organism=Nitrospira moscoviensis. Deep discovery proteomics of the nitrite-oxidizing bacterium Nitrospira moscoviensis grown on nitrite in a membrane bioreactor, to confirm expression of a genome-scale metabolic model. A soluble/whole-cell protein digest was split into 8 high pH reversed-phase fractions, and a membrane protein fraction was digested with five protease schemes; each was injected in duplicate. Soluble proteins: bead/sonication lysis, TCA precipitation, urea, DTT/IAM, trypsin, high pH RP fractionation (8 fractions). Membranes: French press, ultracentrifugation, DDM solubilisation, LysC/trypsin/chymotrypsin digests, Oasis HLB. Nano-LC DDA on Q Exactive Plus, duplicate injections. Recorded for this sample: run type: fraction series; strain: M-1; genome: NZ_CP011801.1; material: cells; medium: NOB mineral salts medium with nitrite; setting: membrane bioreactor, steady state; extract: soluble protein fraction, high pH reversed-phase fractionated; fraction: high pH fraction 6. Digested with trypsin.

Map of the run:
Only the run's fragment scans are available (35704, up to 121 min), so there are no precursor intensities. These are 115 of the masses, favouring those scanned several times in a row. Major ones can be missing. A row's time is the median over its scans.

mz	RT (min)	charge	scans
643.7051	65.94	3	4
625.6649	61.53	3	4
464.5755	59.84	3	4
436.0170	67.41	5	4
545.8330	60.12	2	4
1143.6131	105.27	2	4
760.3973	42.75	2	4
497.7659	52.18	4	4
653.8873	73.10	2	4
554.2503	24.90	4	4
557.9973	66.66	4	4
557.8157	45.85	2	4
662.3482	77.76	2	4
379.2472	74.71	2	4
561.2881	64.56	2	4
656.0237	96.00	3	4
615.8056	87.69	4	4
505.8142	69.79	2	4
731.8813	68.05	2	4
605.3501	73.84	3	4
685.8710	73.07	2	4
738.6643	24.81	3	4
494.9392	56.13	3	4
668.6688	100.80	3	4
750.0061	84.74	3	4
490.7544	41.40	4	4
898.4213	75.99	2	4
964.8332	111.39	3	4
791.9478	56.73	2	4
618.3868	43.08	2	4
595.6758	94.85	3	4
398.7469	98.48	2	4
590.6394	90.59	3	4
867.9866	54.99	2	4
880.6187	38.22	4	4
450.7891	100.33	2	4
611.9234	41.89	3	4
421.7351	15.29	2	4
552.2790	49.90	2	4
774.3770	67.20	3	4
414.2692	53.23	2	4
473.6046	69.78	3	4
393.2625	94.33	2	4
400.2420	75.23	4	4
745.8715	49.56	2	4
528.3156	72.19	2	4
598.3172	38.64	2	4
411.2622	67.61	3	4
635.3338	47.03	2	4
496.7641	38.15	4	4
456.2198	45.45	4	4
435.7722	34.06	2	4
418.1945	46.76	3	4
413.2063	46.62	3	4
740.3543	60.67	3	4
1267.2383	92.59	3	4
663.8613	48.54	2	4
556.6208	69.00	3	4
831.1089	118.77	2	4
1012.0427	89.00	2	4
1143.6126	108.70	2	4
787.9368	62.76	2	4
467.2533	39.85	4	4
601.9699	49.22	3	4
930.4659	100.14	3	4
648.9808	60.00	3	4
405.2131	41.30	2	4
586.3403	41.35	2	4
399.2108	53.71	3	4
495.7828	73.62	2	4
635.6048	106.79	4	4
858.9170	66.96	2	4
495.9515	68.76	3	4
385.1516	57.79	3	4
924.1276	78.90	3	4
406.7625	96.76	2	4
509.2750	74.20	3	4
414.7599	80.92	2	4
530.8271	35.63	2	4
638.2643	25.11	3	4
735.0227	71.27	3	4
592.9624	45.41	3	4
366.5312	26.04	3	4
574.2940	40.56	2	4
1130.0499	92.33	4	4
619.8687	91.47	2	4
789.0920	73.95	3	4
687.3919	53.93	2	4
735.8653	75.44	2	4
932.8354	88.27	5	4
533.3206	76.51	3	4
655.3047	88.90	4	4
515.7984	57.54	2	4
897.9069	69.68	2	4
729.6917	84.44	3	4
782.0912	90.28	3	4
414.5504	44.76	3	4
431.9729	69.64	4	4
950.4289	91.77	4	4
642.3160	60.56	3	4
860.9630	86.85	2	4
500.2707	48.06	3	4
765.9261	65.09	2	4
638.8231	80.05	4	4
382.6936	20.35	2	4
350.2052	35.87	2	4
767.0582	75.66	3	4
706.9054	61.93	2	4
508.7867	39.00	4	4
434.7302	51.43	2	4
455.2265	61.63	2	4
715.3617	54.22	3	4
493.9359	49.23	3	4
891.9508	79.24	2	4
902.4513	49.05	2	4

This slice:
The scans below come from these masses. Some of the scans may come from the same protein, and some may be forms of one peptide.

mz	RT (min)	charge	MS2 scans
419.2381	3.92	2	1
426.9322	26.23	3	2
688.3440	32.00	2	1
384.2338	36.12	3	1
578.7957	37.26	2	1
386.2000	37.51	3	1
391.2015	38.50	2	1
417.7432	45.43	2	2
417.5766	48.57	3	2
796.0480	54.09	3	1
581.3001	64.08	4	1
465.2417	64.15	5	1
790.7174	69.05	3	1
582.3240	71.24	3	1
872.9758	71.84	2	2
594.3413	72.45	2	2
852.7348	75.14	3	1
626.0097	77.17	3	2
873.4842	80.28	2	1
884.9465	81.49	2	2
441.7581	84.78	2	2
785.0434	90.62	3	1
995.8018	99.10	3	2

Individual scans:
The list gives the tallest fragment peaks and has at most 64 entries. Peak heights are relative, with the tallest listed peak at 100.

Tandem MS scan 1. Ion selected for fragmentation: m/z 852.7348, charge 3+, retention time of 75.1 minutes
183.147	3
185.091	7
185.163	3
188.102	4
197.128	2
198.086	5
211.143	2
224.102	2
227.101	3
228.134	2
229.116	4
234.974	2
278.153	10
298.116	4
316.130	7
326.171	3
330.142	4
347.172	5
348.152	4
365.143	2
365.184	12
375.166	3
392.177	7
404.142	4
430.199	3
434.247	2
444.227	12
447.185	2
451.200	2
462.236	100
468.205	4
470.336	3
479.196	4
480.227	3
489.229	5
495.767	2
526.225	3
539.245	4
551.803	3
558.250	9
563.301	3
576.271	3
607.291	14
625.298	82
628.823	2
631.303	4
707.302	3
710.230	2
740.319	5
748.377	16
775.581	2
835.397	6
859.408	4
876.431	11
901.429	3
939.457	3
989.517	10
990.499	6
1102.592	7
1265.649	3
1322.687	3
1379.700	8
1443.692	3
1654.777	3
Proposed sequence: QSPSGPEAFGSMGGYLIQGQEMKR at M+1
How sure: highly likely
Protein: Uncharacterized protein (NITMOv2_1154, A0A0K2G9G9)
Labelled peaks: y3+ 434.247; y4+ 563.301; y6+ 748.377; y7+ 876.431; y8+ 989.517; y9+ 1102.592; y9++ 551.803; y10+ 1265.649; y11+ 1322.687; y12+ 1379.700; y15+ 1654.777; y16++ 901.429; y7-NH3+ 859.408; y7-NH3++ 430.199; b2-H2O+ 198.086; a2+ 188.102

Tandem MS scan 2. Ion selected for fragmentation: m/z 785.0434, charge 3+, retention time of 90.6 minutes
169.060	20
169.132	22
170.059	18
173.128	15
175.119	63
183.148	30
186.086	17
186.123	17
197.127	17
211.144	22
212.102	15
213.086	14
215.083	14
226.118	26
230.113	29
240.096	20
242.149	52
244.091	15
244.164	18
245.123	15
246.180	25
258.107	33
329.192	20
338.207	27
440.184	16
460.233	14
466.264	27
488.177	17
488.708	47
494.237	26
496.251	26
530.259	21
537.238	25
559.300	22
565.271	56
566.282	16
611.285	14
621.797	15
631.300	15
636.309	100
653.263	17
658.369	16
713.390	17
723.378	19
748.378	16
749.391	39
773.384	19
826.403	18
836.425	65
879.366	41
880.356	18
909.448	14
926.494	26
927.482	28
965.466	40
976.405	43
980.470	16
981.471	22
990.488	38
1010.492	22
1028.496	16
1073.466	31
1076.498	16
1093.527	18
Proposed sequence: C[+39.9949]VSGTKPITTMTQESIAAMTSR
How sure: more likely than not
Protein: Uncharacterized protein (NITMOv2_2530, A0A0K2GDC5), if the peptide is right
Labelled peaks: y1+ 175.119; y4+ 494.237; y5+ 565.271; y6+ 636.309; y7+ 749.391; y8+ 836.425; y9+ 965.466; y10+ 1093.527; b5+ 488.177; b8+ 826.403; b10+ 1028.496; y2-NH3+ 245.123; y10-NH3+ 1076.498; b9-H2O+ 909.448; b10-H2O+ 1010.492; b12-H2O++ 621.797; a2+ 215.083

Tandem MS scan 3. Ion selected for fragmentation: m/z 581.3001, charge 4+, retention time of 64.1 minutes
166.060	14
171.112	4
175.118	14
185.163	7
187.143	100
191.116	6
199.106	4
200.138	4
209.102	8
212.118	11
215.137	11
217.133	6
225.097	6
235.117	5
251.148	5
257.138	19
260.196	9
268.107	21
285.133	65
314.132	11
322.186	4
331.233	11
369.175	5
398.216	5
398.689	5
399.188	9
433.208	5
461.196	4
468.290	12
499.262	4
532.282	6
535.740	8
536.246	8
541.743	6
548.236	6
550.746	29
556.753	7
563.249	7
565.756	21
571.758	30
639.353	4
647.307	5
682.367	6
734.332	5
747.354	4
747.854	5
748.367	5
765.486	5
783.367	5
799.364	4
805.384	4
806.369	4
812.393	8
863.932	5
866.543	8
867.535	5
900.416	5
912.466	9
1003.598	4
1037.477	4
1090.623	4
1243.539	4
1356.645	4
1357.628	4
Proposed sequence: TIFHPTDFSADSHTALIHALK
How sure: almost certain
Protein: Putative Universal stress protein (NITMOv2_1043, A0A0K2G9E5)
Labelled peaks: y2+ 260.196; y3+ 331.233; y4+ 468.290; y7+ 765.486; y8+ 866.543; y9+ 1003.598; y10+ 1090.623; y13++ 682.367; y16++ 863.932; y17++ 912.466; b2+ 215.137; b4+ 499.262; b7+ 812.393; a2+ 187.143; internal PTD 314.132; internal IHA 322.186; internal IFH 398.216; internal PTDFS 548.236

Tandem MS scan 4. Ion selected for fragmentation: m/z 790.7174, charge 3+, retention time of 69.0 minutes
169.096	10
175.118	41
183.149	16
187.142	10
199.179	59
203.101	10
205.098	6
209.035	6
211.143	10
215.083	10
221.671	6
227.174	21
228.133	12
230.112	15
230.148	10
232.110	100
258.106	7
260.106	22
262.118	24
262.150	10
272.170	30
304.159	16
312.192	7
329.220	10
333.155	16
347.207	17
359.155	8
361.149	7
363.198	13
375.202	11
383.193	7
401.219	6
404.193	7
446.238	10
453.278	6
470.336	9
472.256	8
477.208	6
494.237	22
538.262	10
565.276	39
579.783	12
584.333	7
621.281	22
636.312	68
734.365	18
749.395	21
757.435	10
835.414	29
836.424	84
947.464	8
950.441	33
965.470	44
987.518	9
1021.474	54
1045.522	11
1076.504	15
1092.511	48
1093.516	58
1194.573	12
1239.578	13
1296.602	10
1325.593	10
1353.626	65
Proposed sequence: C[+57.0215]VSGTKPITTMTQESIAAMTSR
How sure: almost certain
Protein: Uncharacterized protein (NITMOv2_2530, A0A0K2GDC5)
Labelled peaks: y1+ 175.118; y2+ 262.150; y3+ 363.198; y4+ 494.237; y5+ 565.276; y6+ 636.312; y7+ 749.395; y7++ 375.202; y8+ 836.424; y9+ 965.470; y11+ 1194.573; b2+ 260.106; b10+ 1045.522; y4-NH3+ 477.208; y9-H2O+ 947.464; y10-NH3+ 1076.504; y10-H2O++ 538.262; b11-H2O++ 579.783; a2+ 232.110; internal PI-CO 183.149; internal TT 203.101; internal PI 211.143; internal TQ 230.112; internal TK 230.148; internal QE 258.106; internal PIT 312.192; internal TQE 359.155

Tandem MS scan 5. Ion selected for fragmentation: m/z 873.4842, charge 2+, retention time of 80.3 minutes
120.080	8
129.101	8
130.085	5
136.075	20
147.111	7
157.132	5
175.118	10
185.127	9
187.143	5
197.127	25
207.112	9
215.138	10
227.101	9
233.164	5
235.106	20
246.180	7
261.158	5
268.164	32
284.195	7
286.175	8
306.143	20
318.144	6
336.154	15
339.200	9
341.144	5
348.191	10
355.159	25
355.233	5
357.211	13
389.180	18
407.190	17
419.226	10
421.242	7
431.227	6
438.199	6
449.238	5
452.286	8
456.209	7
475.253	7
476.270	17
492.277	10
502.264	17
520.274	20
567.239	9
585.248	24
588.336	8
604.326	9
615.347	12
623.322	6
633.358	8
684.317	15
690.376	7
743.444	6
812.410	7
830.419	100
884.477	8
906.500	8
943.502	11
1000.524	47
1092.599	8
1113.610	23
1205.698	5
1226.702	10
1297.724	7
Proposed sequence: LTAYALIGIPEQTEVK
How sure: almost certain
Protein: Uncharacterized protein (NITMOv2_2530, A0A0K2GDC5)
Labelled peaks: y1+ 147.111; y2+ 246.180; y4+ 476.270; y5+ 604.326; y7+ 830.419; y8+ 943.502; y9+ 1000.524; y10+ 1113.610; y11+ 1226.702; y12+ 1297.724; b2+ 215.138; b3+ 286.175; b4+ 449.238; b5+ 520.274; b6+ 633.358; y1-H2O+ 129.101; y1-NH3+ 130.085; y3-H2O+ 357.211; y7-H2O+ 812.410; b2-H2O+ 197.127; b3-H2O+ 268.164; b4-H2O+ 431.227; b5-H2O+ 502.264; b6-H2O+ 615.347; a2+ 187.143; a4+ 421.242; a5+ 492.277; internal AL-CO 157.132; internal AL 185.127; internal AY-CO 207.112; internal PE 227.101; internal AY 235.106; internal LIG 284.195; internal AYA 306.143; internal TAY-H2O 318.144; internal TAY 336.154; internal YAL 348.191; internal PEQ 355.159; internal ALIG 355.233; internal TAYA 407.190; internal AYAL 419.226; internal PEQT 456.209; internal PEQTE 585.248; internal PEQTEV 684.317; Y immonium 136.075

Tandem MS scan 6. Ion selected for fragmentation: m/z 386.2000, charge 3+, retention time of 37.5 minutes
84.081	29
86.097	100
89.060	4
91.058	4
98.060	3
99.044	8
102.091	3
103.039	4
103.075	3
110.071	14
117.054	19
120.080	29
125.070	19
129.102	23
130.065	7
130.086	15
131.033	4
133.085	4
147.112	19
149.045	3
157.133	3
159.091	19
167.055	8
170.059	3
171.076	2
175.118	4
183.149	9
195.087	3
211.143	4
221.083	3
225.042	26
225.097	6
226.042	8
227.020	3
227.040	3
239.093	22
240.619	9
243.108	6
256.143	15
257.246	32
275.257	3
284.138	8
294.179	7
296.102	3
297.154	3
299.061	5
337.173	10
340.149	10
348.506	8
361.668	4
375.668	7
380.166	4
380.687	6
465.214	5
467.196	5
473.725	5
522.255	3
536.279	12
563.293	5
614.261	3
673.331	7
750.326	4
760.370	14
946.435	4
Proposed sequence: LPWSHGNAFK
How sure: almost certain
Protein: Uncharacterized protein (NITMOv2_1154, A0A0K2G9G9)
Labelled peaks: y1+ 147.112; y2+ 294.179; y5+ 536.279; y6+ 673.331; y6++ 337.173; y7+ 760.370; y7++ 380.687; y8+ 946.435; y8++ 473.725; y9++ 522.255; y9+++ 348.506; b2+ 211.143; y1-H2O+ 129.102; y1-NH3+ 130.086; y8-NH3++ 465.214; a2+ 183.149; internal HG 195.087; internal SH 225.097; internal GNA 243.108; internal PW-CO 256.143; internal PW 284.138; internal HGNA 380.166; K-NH3 immonium 84.081; L/I immonium 86.097; H immonium 110.071; F immonium 120.080; W immonium 159.091

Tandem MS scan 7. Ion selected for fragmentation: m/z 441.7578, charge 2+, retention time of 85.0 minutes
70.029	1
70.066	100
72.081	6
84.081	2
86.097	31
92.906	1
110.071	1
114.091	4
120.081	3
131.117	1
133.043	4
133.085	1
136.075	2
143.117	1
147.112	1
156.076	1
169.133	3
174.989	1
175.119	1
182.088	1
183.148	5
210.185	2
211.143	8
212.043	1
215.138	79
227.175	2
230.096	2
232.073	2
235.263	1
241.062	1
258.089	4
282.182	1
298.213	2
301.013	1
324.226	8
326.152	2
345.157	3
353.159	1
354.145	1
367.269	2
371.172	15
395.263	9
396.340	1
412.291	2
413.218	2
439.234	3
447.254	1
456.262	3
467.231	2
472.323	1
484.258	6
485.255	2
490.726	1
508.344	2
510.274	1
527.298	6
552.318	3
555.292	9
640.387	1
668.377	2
Proposed sequence: C[+57.0215]PLLALPV
How sure: almost certain
Protein: Putative Universal stress protein (NITMOv2_1043, A0A0K2G9E5)
Labelled peaks: y2+ 215.138; b2+ 258.089; b3+ 371.172; b4+ 484.258; b5+ 555.292; b6+ 668.377; b3-H2O+ 353.159; a1+ 133.043; a2+ 230.096; a4+ 456.262; a5+ 527.298; internal PL-CO 183.148; internal PL 211.143; internal LL 227.175; internal ALP 282.182; internal LLA 298.213; internal PLL 324.226; internal PLLA 395.263; internal PLLAL 508.344; P immonium 70.066; V immonium 72.081; L/I immonium 86.097

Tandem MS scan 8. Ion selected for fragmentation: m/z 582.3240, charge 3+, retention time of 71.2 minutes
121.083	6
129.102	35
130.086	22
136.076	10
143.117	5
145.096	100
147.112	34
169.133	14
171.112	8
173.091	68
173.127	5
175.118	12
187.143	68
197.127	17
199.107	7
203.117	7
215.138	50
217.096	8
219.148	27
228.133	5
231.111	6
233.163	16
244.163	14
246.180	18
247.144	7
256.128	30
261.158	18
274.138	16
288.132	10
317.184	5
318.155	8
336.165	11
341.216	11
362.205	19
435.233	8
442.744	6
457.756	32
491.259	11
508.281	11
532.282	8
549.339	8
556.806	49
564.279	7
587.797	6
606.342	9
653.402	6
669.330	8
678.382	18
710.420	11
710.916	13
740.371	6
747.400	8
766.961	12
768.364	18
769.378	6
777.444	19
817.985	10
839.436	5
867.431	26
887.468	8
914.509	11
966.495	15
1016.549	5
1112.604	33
Proposed sequence: TATLFVPTHVEGFVVK
How sure: almost certain
Protein: Putative Universal stress protein (NITMOv2_1043, A0A0K2G9E5)
Labelled peaks: y1+ 147.112; y2+ 246.180; y3++ 173.127; y5+ 549.339; y6+ 678.382; y7+ 777.444; y8+ 914.509; y8++ 457.756; y9++ 508.281; y10+ 1112.604; y10++ 556.806; y11++ 606.342; b2+ 173.091; b3+ 274.138; y1-H2O+ 129.102; y1-NH3+ 130.086; b3-H2O+ 256.128; a2+ 145.096; internal VP-CO 169.133; internal PT-CO 171.112; internal TL-CO 187.143; internal VP 197.127; internal PT 199.107; internal TL 215.138; internal FV-CO 219.148; internal LF-CO 233.163; internal FV 247.144; internal LF 261.158; internal PTH-H2O 318.155; internal PTH 336.165; internal TLF 362.205; internal VPTH 435.233; internal PTHVE 564.279

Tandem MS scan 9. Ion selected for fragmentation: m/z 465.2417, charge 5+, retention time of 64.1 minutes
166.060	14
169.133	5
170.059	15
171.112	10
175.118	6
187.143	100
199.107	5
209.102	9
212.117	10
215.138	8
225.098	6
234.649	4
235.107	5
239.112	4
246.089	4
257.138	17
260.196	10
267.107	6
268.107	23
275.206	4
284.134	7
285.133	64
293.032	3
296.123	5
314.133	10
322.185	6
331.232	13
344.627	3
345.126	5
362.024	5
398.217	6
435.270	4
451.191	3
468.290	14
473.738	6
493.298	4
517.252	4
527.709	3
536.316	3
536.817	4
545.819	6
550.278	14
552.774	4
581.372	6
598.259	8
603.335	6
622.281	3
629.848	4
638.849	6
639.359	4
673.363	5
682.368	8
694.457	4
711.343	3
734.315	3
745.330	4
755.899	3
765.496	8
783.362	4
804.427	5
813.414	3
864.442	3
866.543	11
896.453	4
Same neutral mass as scan 3, in a different charge state and at about the same time. The peaks in common include that scan's b2+, y2+, y3+, y4+, y7+, y8+ and y13++.
Proposed sequence: TIFHPTDFSADSHTALIHALK
How sure: almost certain
Protein: Putative Universal stress protein (NITMOv2_1043, A0A0K2G9E5)
Labelled peaks: y2+ 260.196; y3+ 331.232; y4+ 468.290; y4++ 234.649; y5+ 581.372; y6+ 694.457; y7+ 765.496; y8+ 866.543; y10++ 545.819; y11++ 603.335; y12++ 638.849; y13++ 682.368; y14++ 755.899; y15++ 813.414; b2+ 215.138; y9-H2O++ 493.298; y10-H2O++ 536.817; y12-H2O++ 629.848; y13-H2O++ 673.363; a2+ 187.143; internal PT-CO 171.112; internal PT 199.107; internal HA 209.102; internal SH 225.098; internal FS 235.107; internal HT 239.112; internal FH-CO 257.138; internal FH 285.133; internal PTD-H2O 296.123; internal PTD 314.133; internal IHA 322.185; internal IFH 398.217; internal ALIH 435.270; internal HPTD 451.191

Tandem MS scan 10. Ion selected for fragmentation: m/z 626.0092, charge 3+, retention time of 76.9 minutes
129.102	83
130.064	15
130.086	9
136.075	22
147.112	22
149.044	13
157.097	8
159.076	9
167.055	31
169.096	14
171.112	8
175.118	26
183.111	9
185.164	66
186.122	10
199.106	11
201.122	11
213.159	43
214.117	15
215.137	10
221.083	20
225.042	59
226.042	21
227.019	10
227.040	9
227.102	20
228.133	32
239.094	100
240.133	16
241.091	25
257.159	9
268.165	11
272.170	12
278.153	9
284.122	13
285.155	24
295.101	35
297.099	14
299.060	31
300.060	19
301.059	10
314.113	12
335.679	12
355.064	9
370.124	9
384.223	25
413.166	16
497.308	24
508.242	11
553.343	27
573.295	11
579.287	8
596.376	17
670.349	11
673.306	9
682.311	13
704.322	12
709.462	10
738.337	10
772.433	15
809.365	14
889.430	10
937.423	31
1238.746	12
Proposed sequence: unidentified

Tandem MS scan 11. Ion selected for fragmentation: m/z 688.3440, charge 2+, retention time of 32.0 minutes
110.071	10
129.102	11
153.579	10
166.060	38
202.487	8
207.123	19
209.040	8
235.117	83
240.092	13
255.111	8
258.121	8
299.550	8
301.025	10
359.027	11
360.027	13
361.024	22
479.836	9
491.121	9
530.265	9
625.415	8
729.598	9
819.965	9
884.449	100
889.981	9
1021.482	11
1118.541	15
Proposed sequence: WAPHPSGIGPGSGR
How sure: about even
Protein: Lipoprotein (NITMOv2_2731, A0A0K2GDW1), if the peptide is right
Labelled peaks: y6+ 530.265; y10+ 884.449; b2+ 258.121; H immonium 110.071

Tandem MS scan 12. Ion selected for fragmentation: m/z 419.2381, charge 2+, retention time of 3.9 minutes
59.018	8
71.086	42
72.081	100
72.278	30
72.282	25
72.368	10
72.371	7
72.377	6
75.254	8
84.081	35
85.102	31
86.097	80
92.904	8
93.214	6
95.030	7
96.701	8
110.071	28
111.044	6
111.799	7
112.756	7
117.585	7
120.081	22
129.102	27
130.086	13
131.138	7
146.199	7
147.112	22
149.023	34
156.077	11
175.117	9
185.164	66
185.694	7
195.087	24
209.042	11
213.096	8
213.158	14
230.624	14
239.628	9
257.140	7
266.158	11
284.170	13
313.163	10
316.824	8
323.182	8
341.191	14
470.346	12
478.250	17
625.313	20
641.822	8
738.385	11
Proposed sequence: VLFHGHK
How sure: almost certain
Protein: Uncharacterized protein (NITMOv2_1154, A0A0K2G9G9)
Labelled peaks: y1+ 147.112; y2+ 284.170; y3+ 341.191; y4+ 478.250; y4++ 239.628; y5+ 625.313; y5++ 313.163; b2+ 213.158; y1-H2O+ 129.102; y1-NH3+ 130.086; y2-H2O+ 266.158; y3-H2O+ 323.182; a2+ 185.164; internal HG 195.087; V immonium 72.081; K-NH3 immonium 84.081; L/I immonium 86.097; H immonium 110.071; F immonium 120.081

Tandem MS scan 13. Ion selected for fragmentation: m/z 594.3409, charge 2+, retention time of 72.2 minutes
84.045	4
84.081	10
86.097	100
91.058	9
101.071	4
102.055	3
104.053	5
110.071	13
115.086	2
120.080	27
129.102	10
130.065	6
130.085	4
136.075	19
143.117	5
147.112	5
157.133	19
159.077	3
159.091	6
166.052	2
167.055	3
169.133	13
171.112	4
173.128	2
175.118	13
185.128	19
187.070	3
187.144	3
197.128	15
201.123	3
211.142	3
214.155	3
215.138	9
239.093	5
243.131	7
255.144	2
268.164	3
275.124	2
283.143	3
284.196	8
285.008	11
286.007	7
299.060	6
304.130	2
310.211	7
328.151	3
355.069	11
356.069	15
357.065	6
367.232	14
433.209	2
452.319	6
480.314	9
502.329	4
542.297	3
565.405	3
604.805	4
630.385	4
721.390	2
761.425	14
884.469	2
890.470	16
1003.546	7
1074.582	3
Proposed sequence: LAIEMQTLLR
How sure: almost certain
Protein: Uncharacterized protein (NITMOv2_2530, A0A0K2GDC5)
Labelled peaks: y1+ 175.118; y4+ 502.329; y5+ 630.385; y6+ 761.425; y7+ 890.470; y8+ 1003.546; y9+ 1074.582; b2+ 185.128; a2+ 157.133; E-H2O immonium 84.045; L/I immonium 86.097; Q immonium 101.071; E immonium 102.055; M immonium 104.053

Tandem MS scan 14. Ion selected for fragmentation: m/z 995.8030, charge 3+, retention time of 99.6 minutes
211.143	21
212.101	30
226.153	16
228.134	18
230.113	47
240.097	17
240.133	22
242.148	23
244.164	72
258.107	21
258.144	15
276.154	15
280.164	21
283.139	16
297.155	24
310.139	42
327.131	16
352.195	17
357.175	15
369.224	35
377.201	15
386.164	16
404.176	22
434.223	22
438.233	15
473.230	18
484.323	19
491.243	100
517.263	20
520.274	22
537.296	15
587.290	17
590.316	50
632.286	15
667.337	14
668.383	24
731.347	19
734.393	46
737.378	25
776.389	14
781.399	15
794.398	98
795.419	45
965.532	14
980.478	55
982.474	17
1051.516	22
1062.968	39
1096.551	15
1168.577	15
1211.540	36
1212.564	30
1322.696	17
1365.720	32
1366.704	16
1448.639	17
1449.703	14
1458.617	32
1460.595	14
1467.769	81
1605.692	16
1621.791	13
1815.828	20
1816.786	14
Proposed sequence: unknown
Several fragments fit a peptide of similar m/z: SSTQLDVKPPDPLFSC[+57.0215]C[+57.0215]AWGFVGGTEK (3+), giving y2+ 276.154; y3+ 377.201; b4+ 404.176; y4+ 434.223; y5+ 491.243; b5+ 517.263; y6+ 590.316; b6+ 632.286; y7+ 737.378; y9+ 980.478; y10+ 1051.516; b11+ 1168.577; y13+ 1458.617; y14+ 1605.692; y16+ 1815.828

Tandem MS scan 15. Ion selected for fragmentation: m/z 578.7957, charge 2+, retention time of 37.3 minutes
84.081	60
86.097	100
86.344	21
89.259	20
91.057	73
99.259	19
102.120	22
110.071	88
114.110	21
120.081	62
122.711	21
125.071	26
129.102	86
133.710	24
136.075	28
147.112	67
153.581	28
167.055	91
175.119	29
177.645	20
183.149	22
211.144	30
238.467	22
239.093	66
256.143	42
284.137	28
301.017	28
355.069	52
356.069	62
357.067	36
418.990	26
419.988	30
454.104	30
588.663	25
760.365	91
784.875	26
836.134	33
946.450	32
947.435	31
The same neutral mass as scan 6, in a different charge state and at about the same time. The peaks in common include that scan's b2+, y1+, y7+ and y8+.
Proposed sequence: LPWSHGNAFK
How sure: highly likely
Protein: Uncharacterized protein (NITMOv2_1154, A0A0K2G9G9)
Labelled peaks: y1+ 147.112; y7+ 760.365; y8+ 946.450; b2+ 211.144; y1-H2O+ 129.102; a2+ 183.149; K-NH3 immonium 84.081; L/I immonium 86.097; H immonium 110.071; F immonium 120.081

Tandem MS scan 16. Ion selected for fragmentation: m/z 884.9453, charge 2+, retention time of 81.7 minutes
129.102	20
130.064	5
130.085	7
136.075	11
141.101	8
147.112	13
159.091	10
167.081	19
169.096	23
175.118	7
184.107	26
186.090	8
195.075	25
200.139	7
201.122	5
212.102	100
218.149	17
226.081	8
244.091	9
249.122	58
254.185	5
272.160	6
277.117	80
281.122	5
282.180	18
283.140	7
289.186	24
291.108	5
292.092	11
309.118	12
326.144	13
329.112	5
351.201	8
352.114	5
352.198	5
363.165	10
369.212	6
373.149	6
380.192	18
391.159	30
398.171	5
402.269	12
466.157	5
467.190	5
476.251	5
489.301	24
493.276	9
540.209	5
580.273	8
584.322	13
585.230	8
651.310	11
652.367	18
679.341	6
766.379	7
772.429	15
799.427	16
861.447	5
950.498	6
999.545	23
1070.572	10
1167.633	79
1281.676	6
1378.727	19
Proposed sequence: FENPNPAISFYSLAAK
How sure: almost certain
Protein: Uncharacterized protein (NITMOv2_1154, A0A0K2G9G9)
Labelled peaks: y1+ 147.112; y2+ 218.149; y3+ 289.186; y4+ 402.269; y5+ 489.301; y6+ 652.367; y7+ 799.427; y9+ 999.545; y11+ 1167.633; y11++ 584.322; y12+ 1281.676; y13+ 1378.727; b2+ 277.117; b3+ 391.159; y1-H2O+ 129.102; y1-NH3+ 130.085; y2-H2O+ 200.139; y2-NH3+ 201.122; y3-NH3+ 272.160; b3-H2O+ 373.149; b5-NH3+ 585.230; a2+ 249.122; a3+ 363.165; internal PA-CO 141.101; internal PA 169.096; internal NP-CO 184.107; internal NP 212.102; internal EN-H2O 226.081; internal EN 244.091; internal PAI 282.180; internal NPA 283.140; internal NPN 326.144; internal PAIS 369.212; internal PNPA 380.192; internal SFY 398.171; internal PNPAI 493.276; internal PAISFY 679.341; Y immonium 136.075

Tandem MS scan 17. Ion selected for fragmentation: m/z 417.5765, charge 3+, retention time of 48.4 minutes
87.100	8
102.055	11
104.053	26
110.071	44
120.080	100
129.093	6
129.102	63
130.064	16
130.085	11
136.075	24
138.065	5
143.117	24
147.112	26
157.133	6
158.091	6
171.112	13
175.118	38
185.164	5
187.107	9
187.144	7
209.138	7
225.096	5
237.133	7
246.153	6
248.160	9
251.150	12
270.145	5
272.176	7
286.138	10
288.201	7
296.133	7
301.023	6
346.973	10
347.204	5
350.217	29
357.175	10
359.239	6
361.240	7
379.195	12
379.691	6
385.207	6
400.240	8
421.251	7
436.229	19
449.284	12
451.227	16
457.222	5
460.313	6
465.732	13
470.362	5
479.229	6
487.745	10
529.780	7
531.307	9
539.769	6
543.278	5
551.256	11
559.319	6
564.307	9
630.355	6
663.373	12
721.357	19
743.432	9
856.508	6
Proposed sequence: VASHLLAEALAR
How sure: almost certain
Protein: Uncharacterized protein (NITMOv2_3206, A0A0K2GF68)
Labelled peaks: y1+ 175.118; y2+ 246.153; y3+ 359.239; y5+ 559.319; y6+ 630.355; y7+ 743.432; y8+ 856.508; b2+ 171.112; y1-NH3+ 158.091; a2+ 143.117; E immonium 102.055; H immonium 110.071

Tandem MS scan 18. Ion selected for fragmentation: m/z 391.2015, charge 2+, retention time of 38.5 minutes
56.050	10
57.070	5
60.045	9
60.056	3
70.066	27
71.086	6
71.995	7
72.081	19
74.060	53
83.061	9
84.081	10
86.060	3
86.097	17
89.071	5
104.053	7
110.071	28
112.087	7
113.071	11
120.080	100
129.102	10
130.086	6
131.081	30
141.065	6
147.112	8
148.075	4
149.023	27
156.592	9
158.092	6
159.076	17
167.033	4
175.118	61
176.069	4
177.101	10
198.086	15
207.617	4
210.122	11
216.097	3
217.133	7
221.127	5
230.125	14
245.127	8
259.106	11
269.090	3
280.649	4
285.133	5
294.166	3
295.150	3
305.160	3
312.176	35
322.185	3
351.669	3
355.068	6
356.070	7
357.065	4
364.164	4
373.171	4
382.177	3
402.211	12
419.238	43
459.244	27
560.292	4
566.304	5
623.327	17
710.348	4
Proposed sequence: ASGFPFR
How sure: almost certain
Protein: Putative Universal stress protein (NITMOv2_1043, A0A0K2G9E5)
Labelled peaks: y1+ 175.118; y2+ 322.185; y3+ 419.238; y4+ 566.304; y5+ 623.327; b2+ 159.076; b3+ 216.097; y1-NH3+ 158.092; y2-NH3+ 305.160; y3-NH3+ 402.211; b2-H2O+ 141.065; b3-H2O+ 198.086; a2+ 131.081; internal FP-CO 217.133; internal FP 245.127; S immonium 60.045; P immonium 70.066; R-NH3 immonium 112.087; F immonium 120.080

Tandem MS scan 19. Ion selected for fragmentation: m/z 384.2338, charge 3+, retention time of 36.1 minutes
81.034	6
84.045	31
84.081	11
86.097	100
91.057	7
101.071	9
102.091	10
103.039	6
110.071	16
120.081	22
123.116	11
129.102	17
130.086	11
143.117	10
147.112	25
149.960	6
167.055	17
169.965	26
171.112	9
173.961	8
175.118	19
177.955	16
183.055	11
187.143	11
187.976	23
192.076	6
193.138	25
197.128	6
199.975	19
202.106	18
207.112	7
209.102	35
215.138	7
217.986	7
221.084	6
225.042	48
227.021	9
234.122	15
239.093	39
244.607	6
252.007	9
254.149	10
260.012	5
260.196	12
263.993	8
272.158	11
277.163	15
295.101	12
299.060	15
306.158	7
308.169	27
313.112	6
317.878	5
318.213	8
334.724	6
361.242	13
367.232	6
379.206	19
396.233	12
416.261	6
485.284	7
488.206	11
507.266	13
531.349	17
Proposed sequence: AHVAQLGLTIK
How sure: almost certain
Protein: Putative Universal stress protein (NITMOv2_1043, A0A0K2G9E5)
Labelled peaks: y1+ 147.112; y2+ 260.196; y3+ 361.242; y5+ 531.349; b2+ 209.102; b3+ 308.169; b4+ 379.206; b5+ 507.266; y1-H2O+ 129.102; y1-NH3+ 130.086; internal GLT-H2O 254.149; internal GLT 272.158; Q-NH3 immonium 84.045; K-NH3 immonium 84.081; L/I immonium 86.097; Q immonium 101.071; H immonium 110.071

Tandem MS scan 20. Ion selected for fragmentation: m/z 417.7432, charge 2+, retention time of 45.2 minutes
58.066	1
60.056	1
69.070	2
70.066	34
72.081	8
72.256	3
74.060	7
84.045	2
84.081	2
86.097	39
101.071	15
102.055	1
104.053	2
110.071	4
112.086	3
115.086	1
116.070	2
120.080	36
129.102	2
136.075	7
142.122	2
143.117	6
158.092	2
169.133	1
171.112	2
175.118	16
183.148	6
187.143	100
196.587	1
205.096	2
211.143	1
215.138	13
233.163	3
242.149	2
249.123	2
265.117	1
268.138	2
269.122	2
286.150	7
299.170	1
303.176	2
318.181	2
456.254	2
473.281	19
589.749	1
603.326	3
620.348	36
Proposed sequence: TLFGLQR
How sure: highly likely
Protein: Uncharacterized protein (NITMOv2_2530, A0A0K2GDC5)
Labelled peaks: y1+ 175.118; y2+ 303.176; y4+ 473.281; y5+ 620.348; b2+ 215.138; y1-NH3+ 158.092; y2-NH3+ 286.150; y4-NH3+ 456.254; y5-NH3+ 603.326; a1+ 74.060; a2+ 187.143; internal GL-CO 143.117; internal GL 171.112; internal FG 205.096; internal LQ 242.149; internal GLQ 299.170; internal LFG 318.181; Q-NH3 immonium 84.045; L/I immonium 86.097; Q immonium 101.071; R-NH3 immonium 112.086; F immonium 120.080

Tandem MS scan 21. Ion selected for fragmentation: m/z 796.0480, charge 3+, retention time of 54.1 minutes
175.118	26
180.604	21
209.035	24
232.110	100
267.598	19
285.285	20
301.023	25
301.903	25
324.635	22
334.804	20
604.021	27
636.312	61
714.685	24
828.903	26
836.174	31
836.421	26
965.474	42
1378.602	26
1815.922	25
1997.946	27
Against scan 4, this peptide measures about 15.99 Da heavier. Shared peaks include scan 4's y1+, y6+, y8+ and y9+.
Proposed sequence: C[+57.0215]VSGTKPITTM[+15.9949]TQESIAAMTSR
How sure: about even
Protein: Uncharacterized protein (NITMOv2_2530, A0A0K2GDC5), if the peptide is right
Labelled peaks: y1+ 175.118; y6+ 636.312; y8+ 836.421; y9+ 965.474; y15++ 828.903; a2+ 232.110

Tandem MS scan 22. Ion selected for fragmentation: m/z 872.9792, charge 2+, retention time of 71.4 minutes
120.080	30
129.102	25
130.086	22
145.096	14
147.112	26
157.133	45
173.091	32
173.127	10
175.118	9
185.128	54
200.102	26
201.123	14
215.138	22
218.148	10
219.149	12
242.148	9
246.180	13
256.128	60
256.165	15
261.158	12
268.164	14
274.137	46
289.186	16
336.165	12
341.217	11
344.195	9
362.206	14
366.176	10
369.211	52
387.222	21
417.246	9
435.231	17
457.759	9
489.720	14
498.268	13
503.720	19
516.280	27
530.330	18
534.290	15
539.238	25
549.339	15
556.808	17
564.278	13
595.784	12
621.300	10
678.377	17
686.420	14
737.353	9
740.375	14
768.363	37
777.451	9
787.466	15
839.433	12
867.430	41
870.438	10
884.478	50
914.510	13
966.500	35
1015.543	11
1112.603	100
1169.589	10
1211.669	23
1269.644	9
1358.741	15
Same neutral mass as scan 8, at another charge and at about the same time. The peaks in common include scan 8's y2+, y5+, y6+, y7+, y8+, y8++, y10+ and y10++.
Proposed sequence: TATLFVPTHVEGFVVK
How sure: almost certain
Protein: Putative Universal stress protein (NITMOv2_1043, A0A0K2G9E5)
Labelled peaks: y1+ 147.112; y2+ 246.180; y5+ 549.339; y6+ 678.377; y7+ 777.451; y8+ 914.510; y8++ 457.759; y9+ 1015.543; y10+ 1112.603; y10++ 556.808; y11+ 1211.669; y12+ 1358.741; b2+ 173.091; b3+ 274.137; b4+ 387.222; b5+ 534.290; y1-H2O+ 129.102; y1-NH3+ 130.086; b3-H2O+ 256.128; b4-H2O+ 369.211; b5-H2O+ 516.280; a2+ 145.096; internal TL 215.138; internal LF 261.158; internal PTH 336.165; internal FVP 344.195; internal TLF 362.206; internal HVE 366.176; internal VPTH 435.231; internal PTHVE 564.278; internal PTHVEG 621.300; F immonium 120.080

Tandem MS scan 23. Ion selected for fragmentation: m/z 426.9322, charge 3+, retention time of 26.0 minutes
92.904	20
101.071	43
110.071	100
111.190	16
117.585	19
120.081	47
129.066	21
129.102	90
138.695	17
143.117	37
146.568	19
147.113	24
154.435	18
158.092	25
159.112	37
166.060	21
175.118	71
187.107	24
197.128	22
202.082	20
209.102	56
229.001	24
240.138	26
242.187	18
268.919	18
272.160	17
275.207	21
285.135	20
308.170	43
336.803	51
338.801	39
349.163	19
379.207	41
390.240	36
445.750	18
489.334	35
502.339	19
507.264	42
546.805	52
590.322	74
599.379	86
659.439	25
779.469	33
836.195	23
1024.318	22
Relative to scan 19, this peptide measures about 128.10 Da heavier. The peaks in common include that scan's b2+, b3+, b4+, b5+ and y1+. Moved by the same mass: that scan's y3+ to 489.334 (y4+ here), y5+ to 659.439 (y6+ here).
Proposed sequence: AHVAQLGLTIKK
How sure: almost certain
Protein: Putative Universal stress protein (NITMOv2_1043, A0A0K2G9E5)
Labelled peaks: y1+ 147.113; y2+ 275.207; y4+ 489.334; y6+ 659.439; b2+ 209.102; b3+ 308.170; b4+ 379.207; b5+ 507.264; y1-H2O+ 129.102; internal GLT 272.160; Q immonium 101.071; H immonium 110.071

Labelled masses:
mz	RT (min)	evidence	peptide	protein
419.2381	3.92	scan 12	VLFHGHK	Uncharacterized protein (A0A0K2G9G9)
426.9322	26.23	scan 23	AHVAQLGLTIKK	Putative Universal stress protein (A0A0K2G9E5)
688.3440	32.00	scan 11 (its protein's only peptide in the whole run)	WAPHPSGIGPGSGR (uncertain)	Lipoprotein (A0A0K2GDW1), if the peptide is right (rests on one peptide)
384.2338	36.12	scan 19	AHVAQLGLTIK	Putative Universal stress protein (A0A0K2G9E5)
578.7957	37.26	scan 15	LPWSHGNAFK	Uncharacterized protein (A0A0K2G9G9)
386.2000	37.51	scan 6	LPWSHGNAFK	Uncharacterized protein (A0A0K2G9G9)
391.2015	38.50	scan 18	ASGFPFR	Putative Universal stress protein (A0A0K2G9E5)
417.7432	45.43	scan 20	TLFGLQR	Uncharacterized protein (A0A0K2GDC5)
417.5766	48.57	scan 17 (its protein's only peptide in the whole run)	VASHLLAEALAR	Uncharacterized protein (A0A0K2GF68) (rests on one peptide)
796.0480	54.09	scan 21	C[+57.0215]VSGTKPITTM[+15.9949]TQESIAAMTSR (uncertain)	Uncharacterized protein (A0A0K2GDC5), if the peptide is right
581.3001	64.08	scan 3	TIFHPTDFSADSHTALIHALK	Putative Universal stress protein (A0A0K2G9E5)
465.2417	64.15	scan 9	TIFHPTDFSADSHTALIHALK	Putative Universal stress protein (A0A0K2G9E5)
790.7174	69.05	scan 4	C[+57.0215]VSGTKPITTMTQESIAAMTSR	Uncharacterized protein (A0A0K2GDC5)
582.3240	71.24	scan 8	TATLFVPTHVEGFVVK	Putative Universal stress protein (A0A0K2G9E5)
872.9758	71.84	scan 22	TATLFVPTHVEGFVVK	Putative Universal stress protein (A0A0K2G9E5)
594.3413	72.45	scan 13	LAIEMQTLLR	Uncharacterized protein (A0A0K2GDC5)
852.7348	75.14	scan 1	QSPSGPEAFGSMGGYLIQGQEMKR at M+1	Uncharacterized protein (A0A0K2G9G9)
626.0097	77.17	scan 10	unlabelled	-
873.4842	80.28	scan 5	LTAYALIGIPEQTEVK	Uncharacterized protein (A0A0K2GDC5)
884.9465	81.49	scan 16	FENPNPAISFYSLAAK	Uncharacterized protein (A0A0K2G9G9)
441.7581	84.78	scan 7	C[+57.0215]PLLALPV	Putative Universal stress protein (A0A0K2G9E5)
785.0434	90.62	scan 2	C[+39.9949]VSGTKPITTMTQESIAAMTSR (uncertain)	Uncharacterized protein (A0A0K2GDC5), if the peptide is right
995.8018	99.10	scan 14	unlabelled	-

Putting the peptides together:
- Scans 1, 6, 12, 15 and 16: 4 peptides of Uncharacterized protein (NITMOv2_1154, A0A0K2G9G9). These scans cover residues 52-58, 189-204, 274-283 and 296-319 of its 364 residues.
- Scans 3, 7, 8, 9, 18, 19, 22 and 23: 6 peptides of Putative Universal stress protein (NITMOv2_1043, A0A0K2G9E5). These scans cover residues 5-32, 78-89, 141-156 and 274-281 of its 281 residues.
- Scans 4, 5, 13 and 20: 4 peptides of Uncharacterized protein (NITMOv2_2530, A0A0K2GDC5). These scans cover residues 57-78, 166-175, 283-298 and 319-325 of its 394 residues. Scans 2 and 21 may belong here too.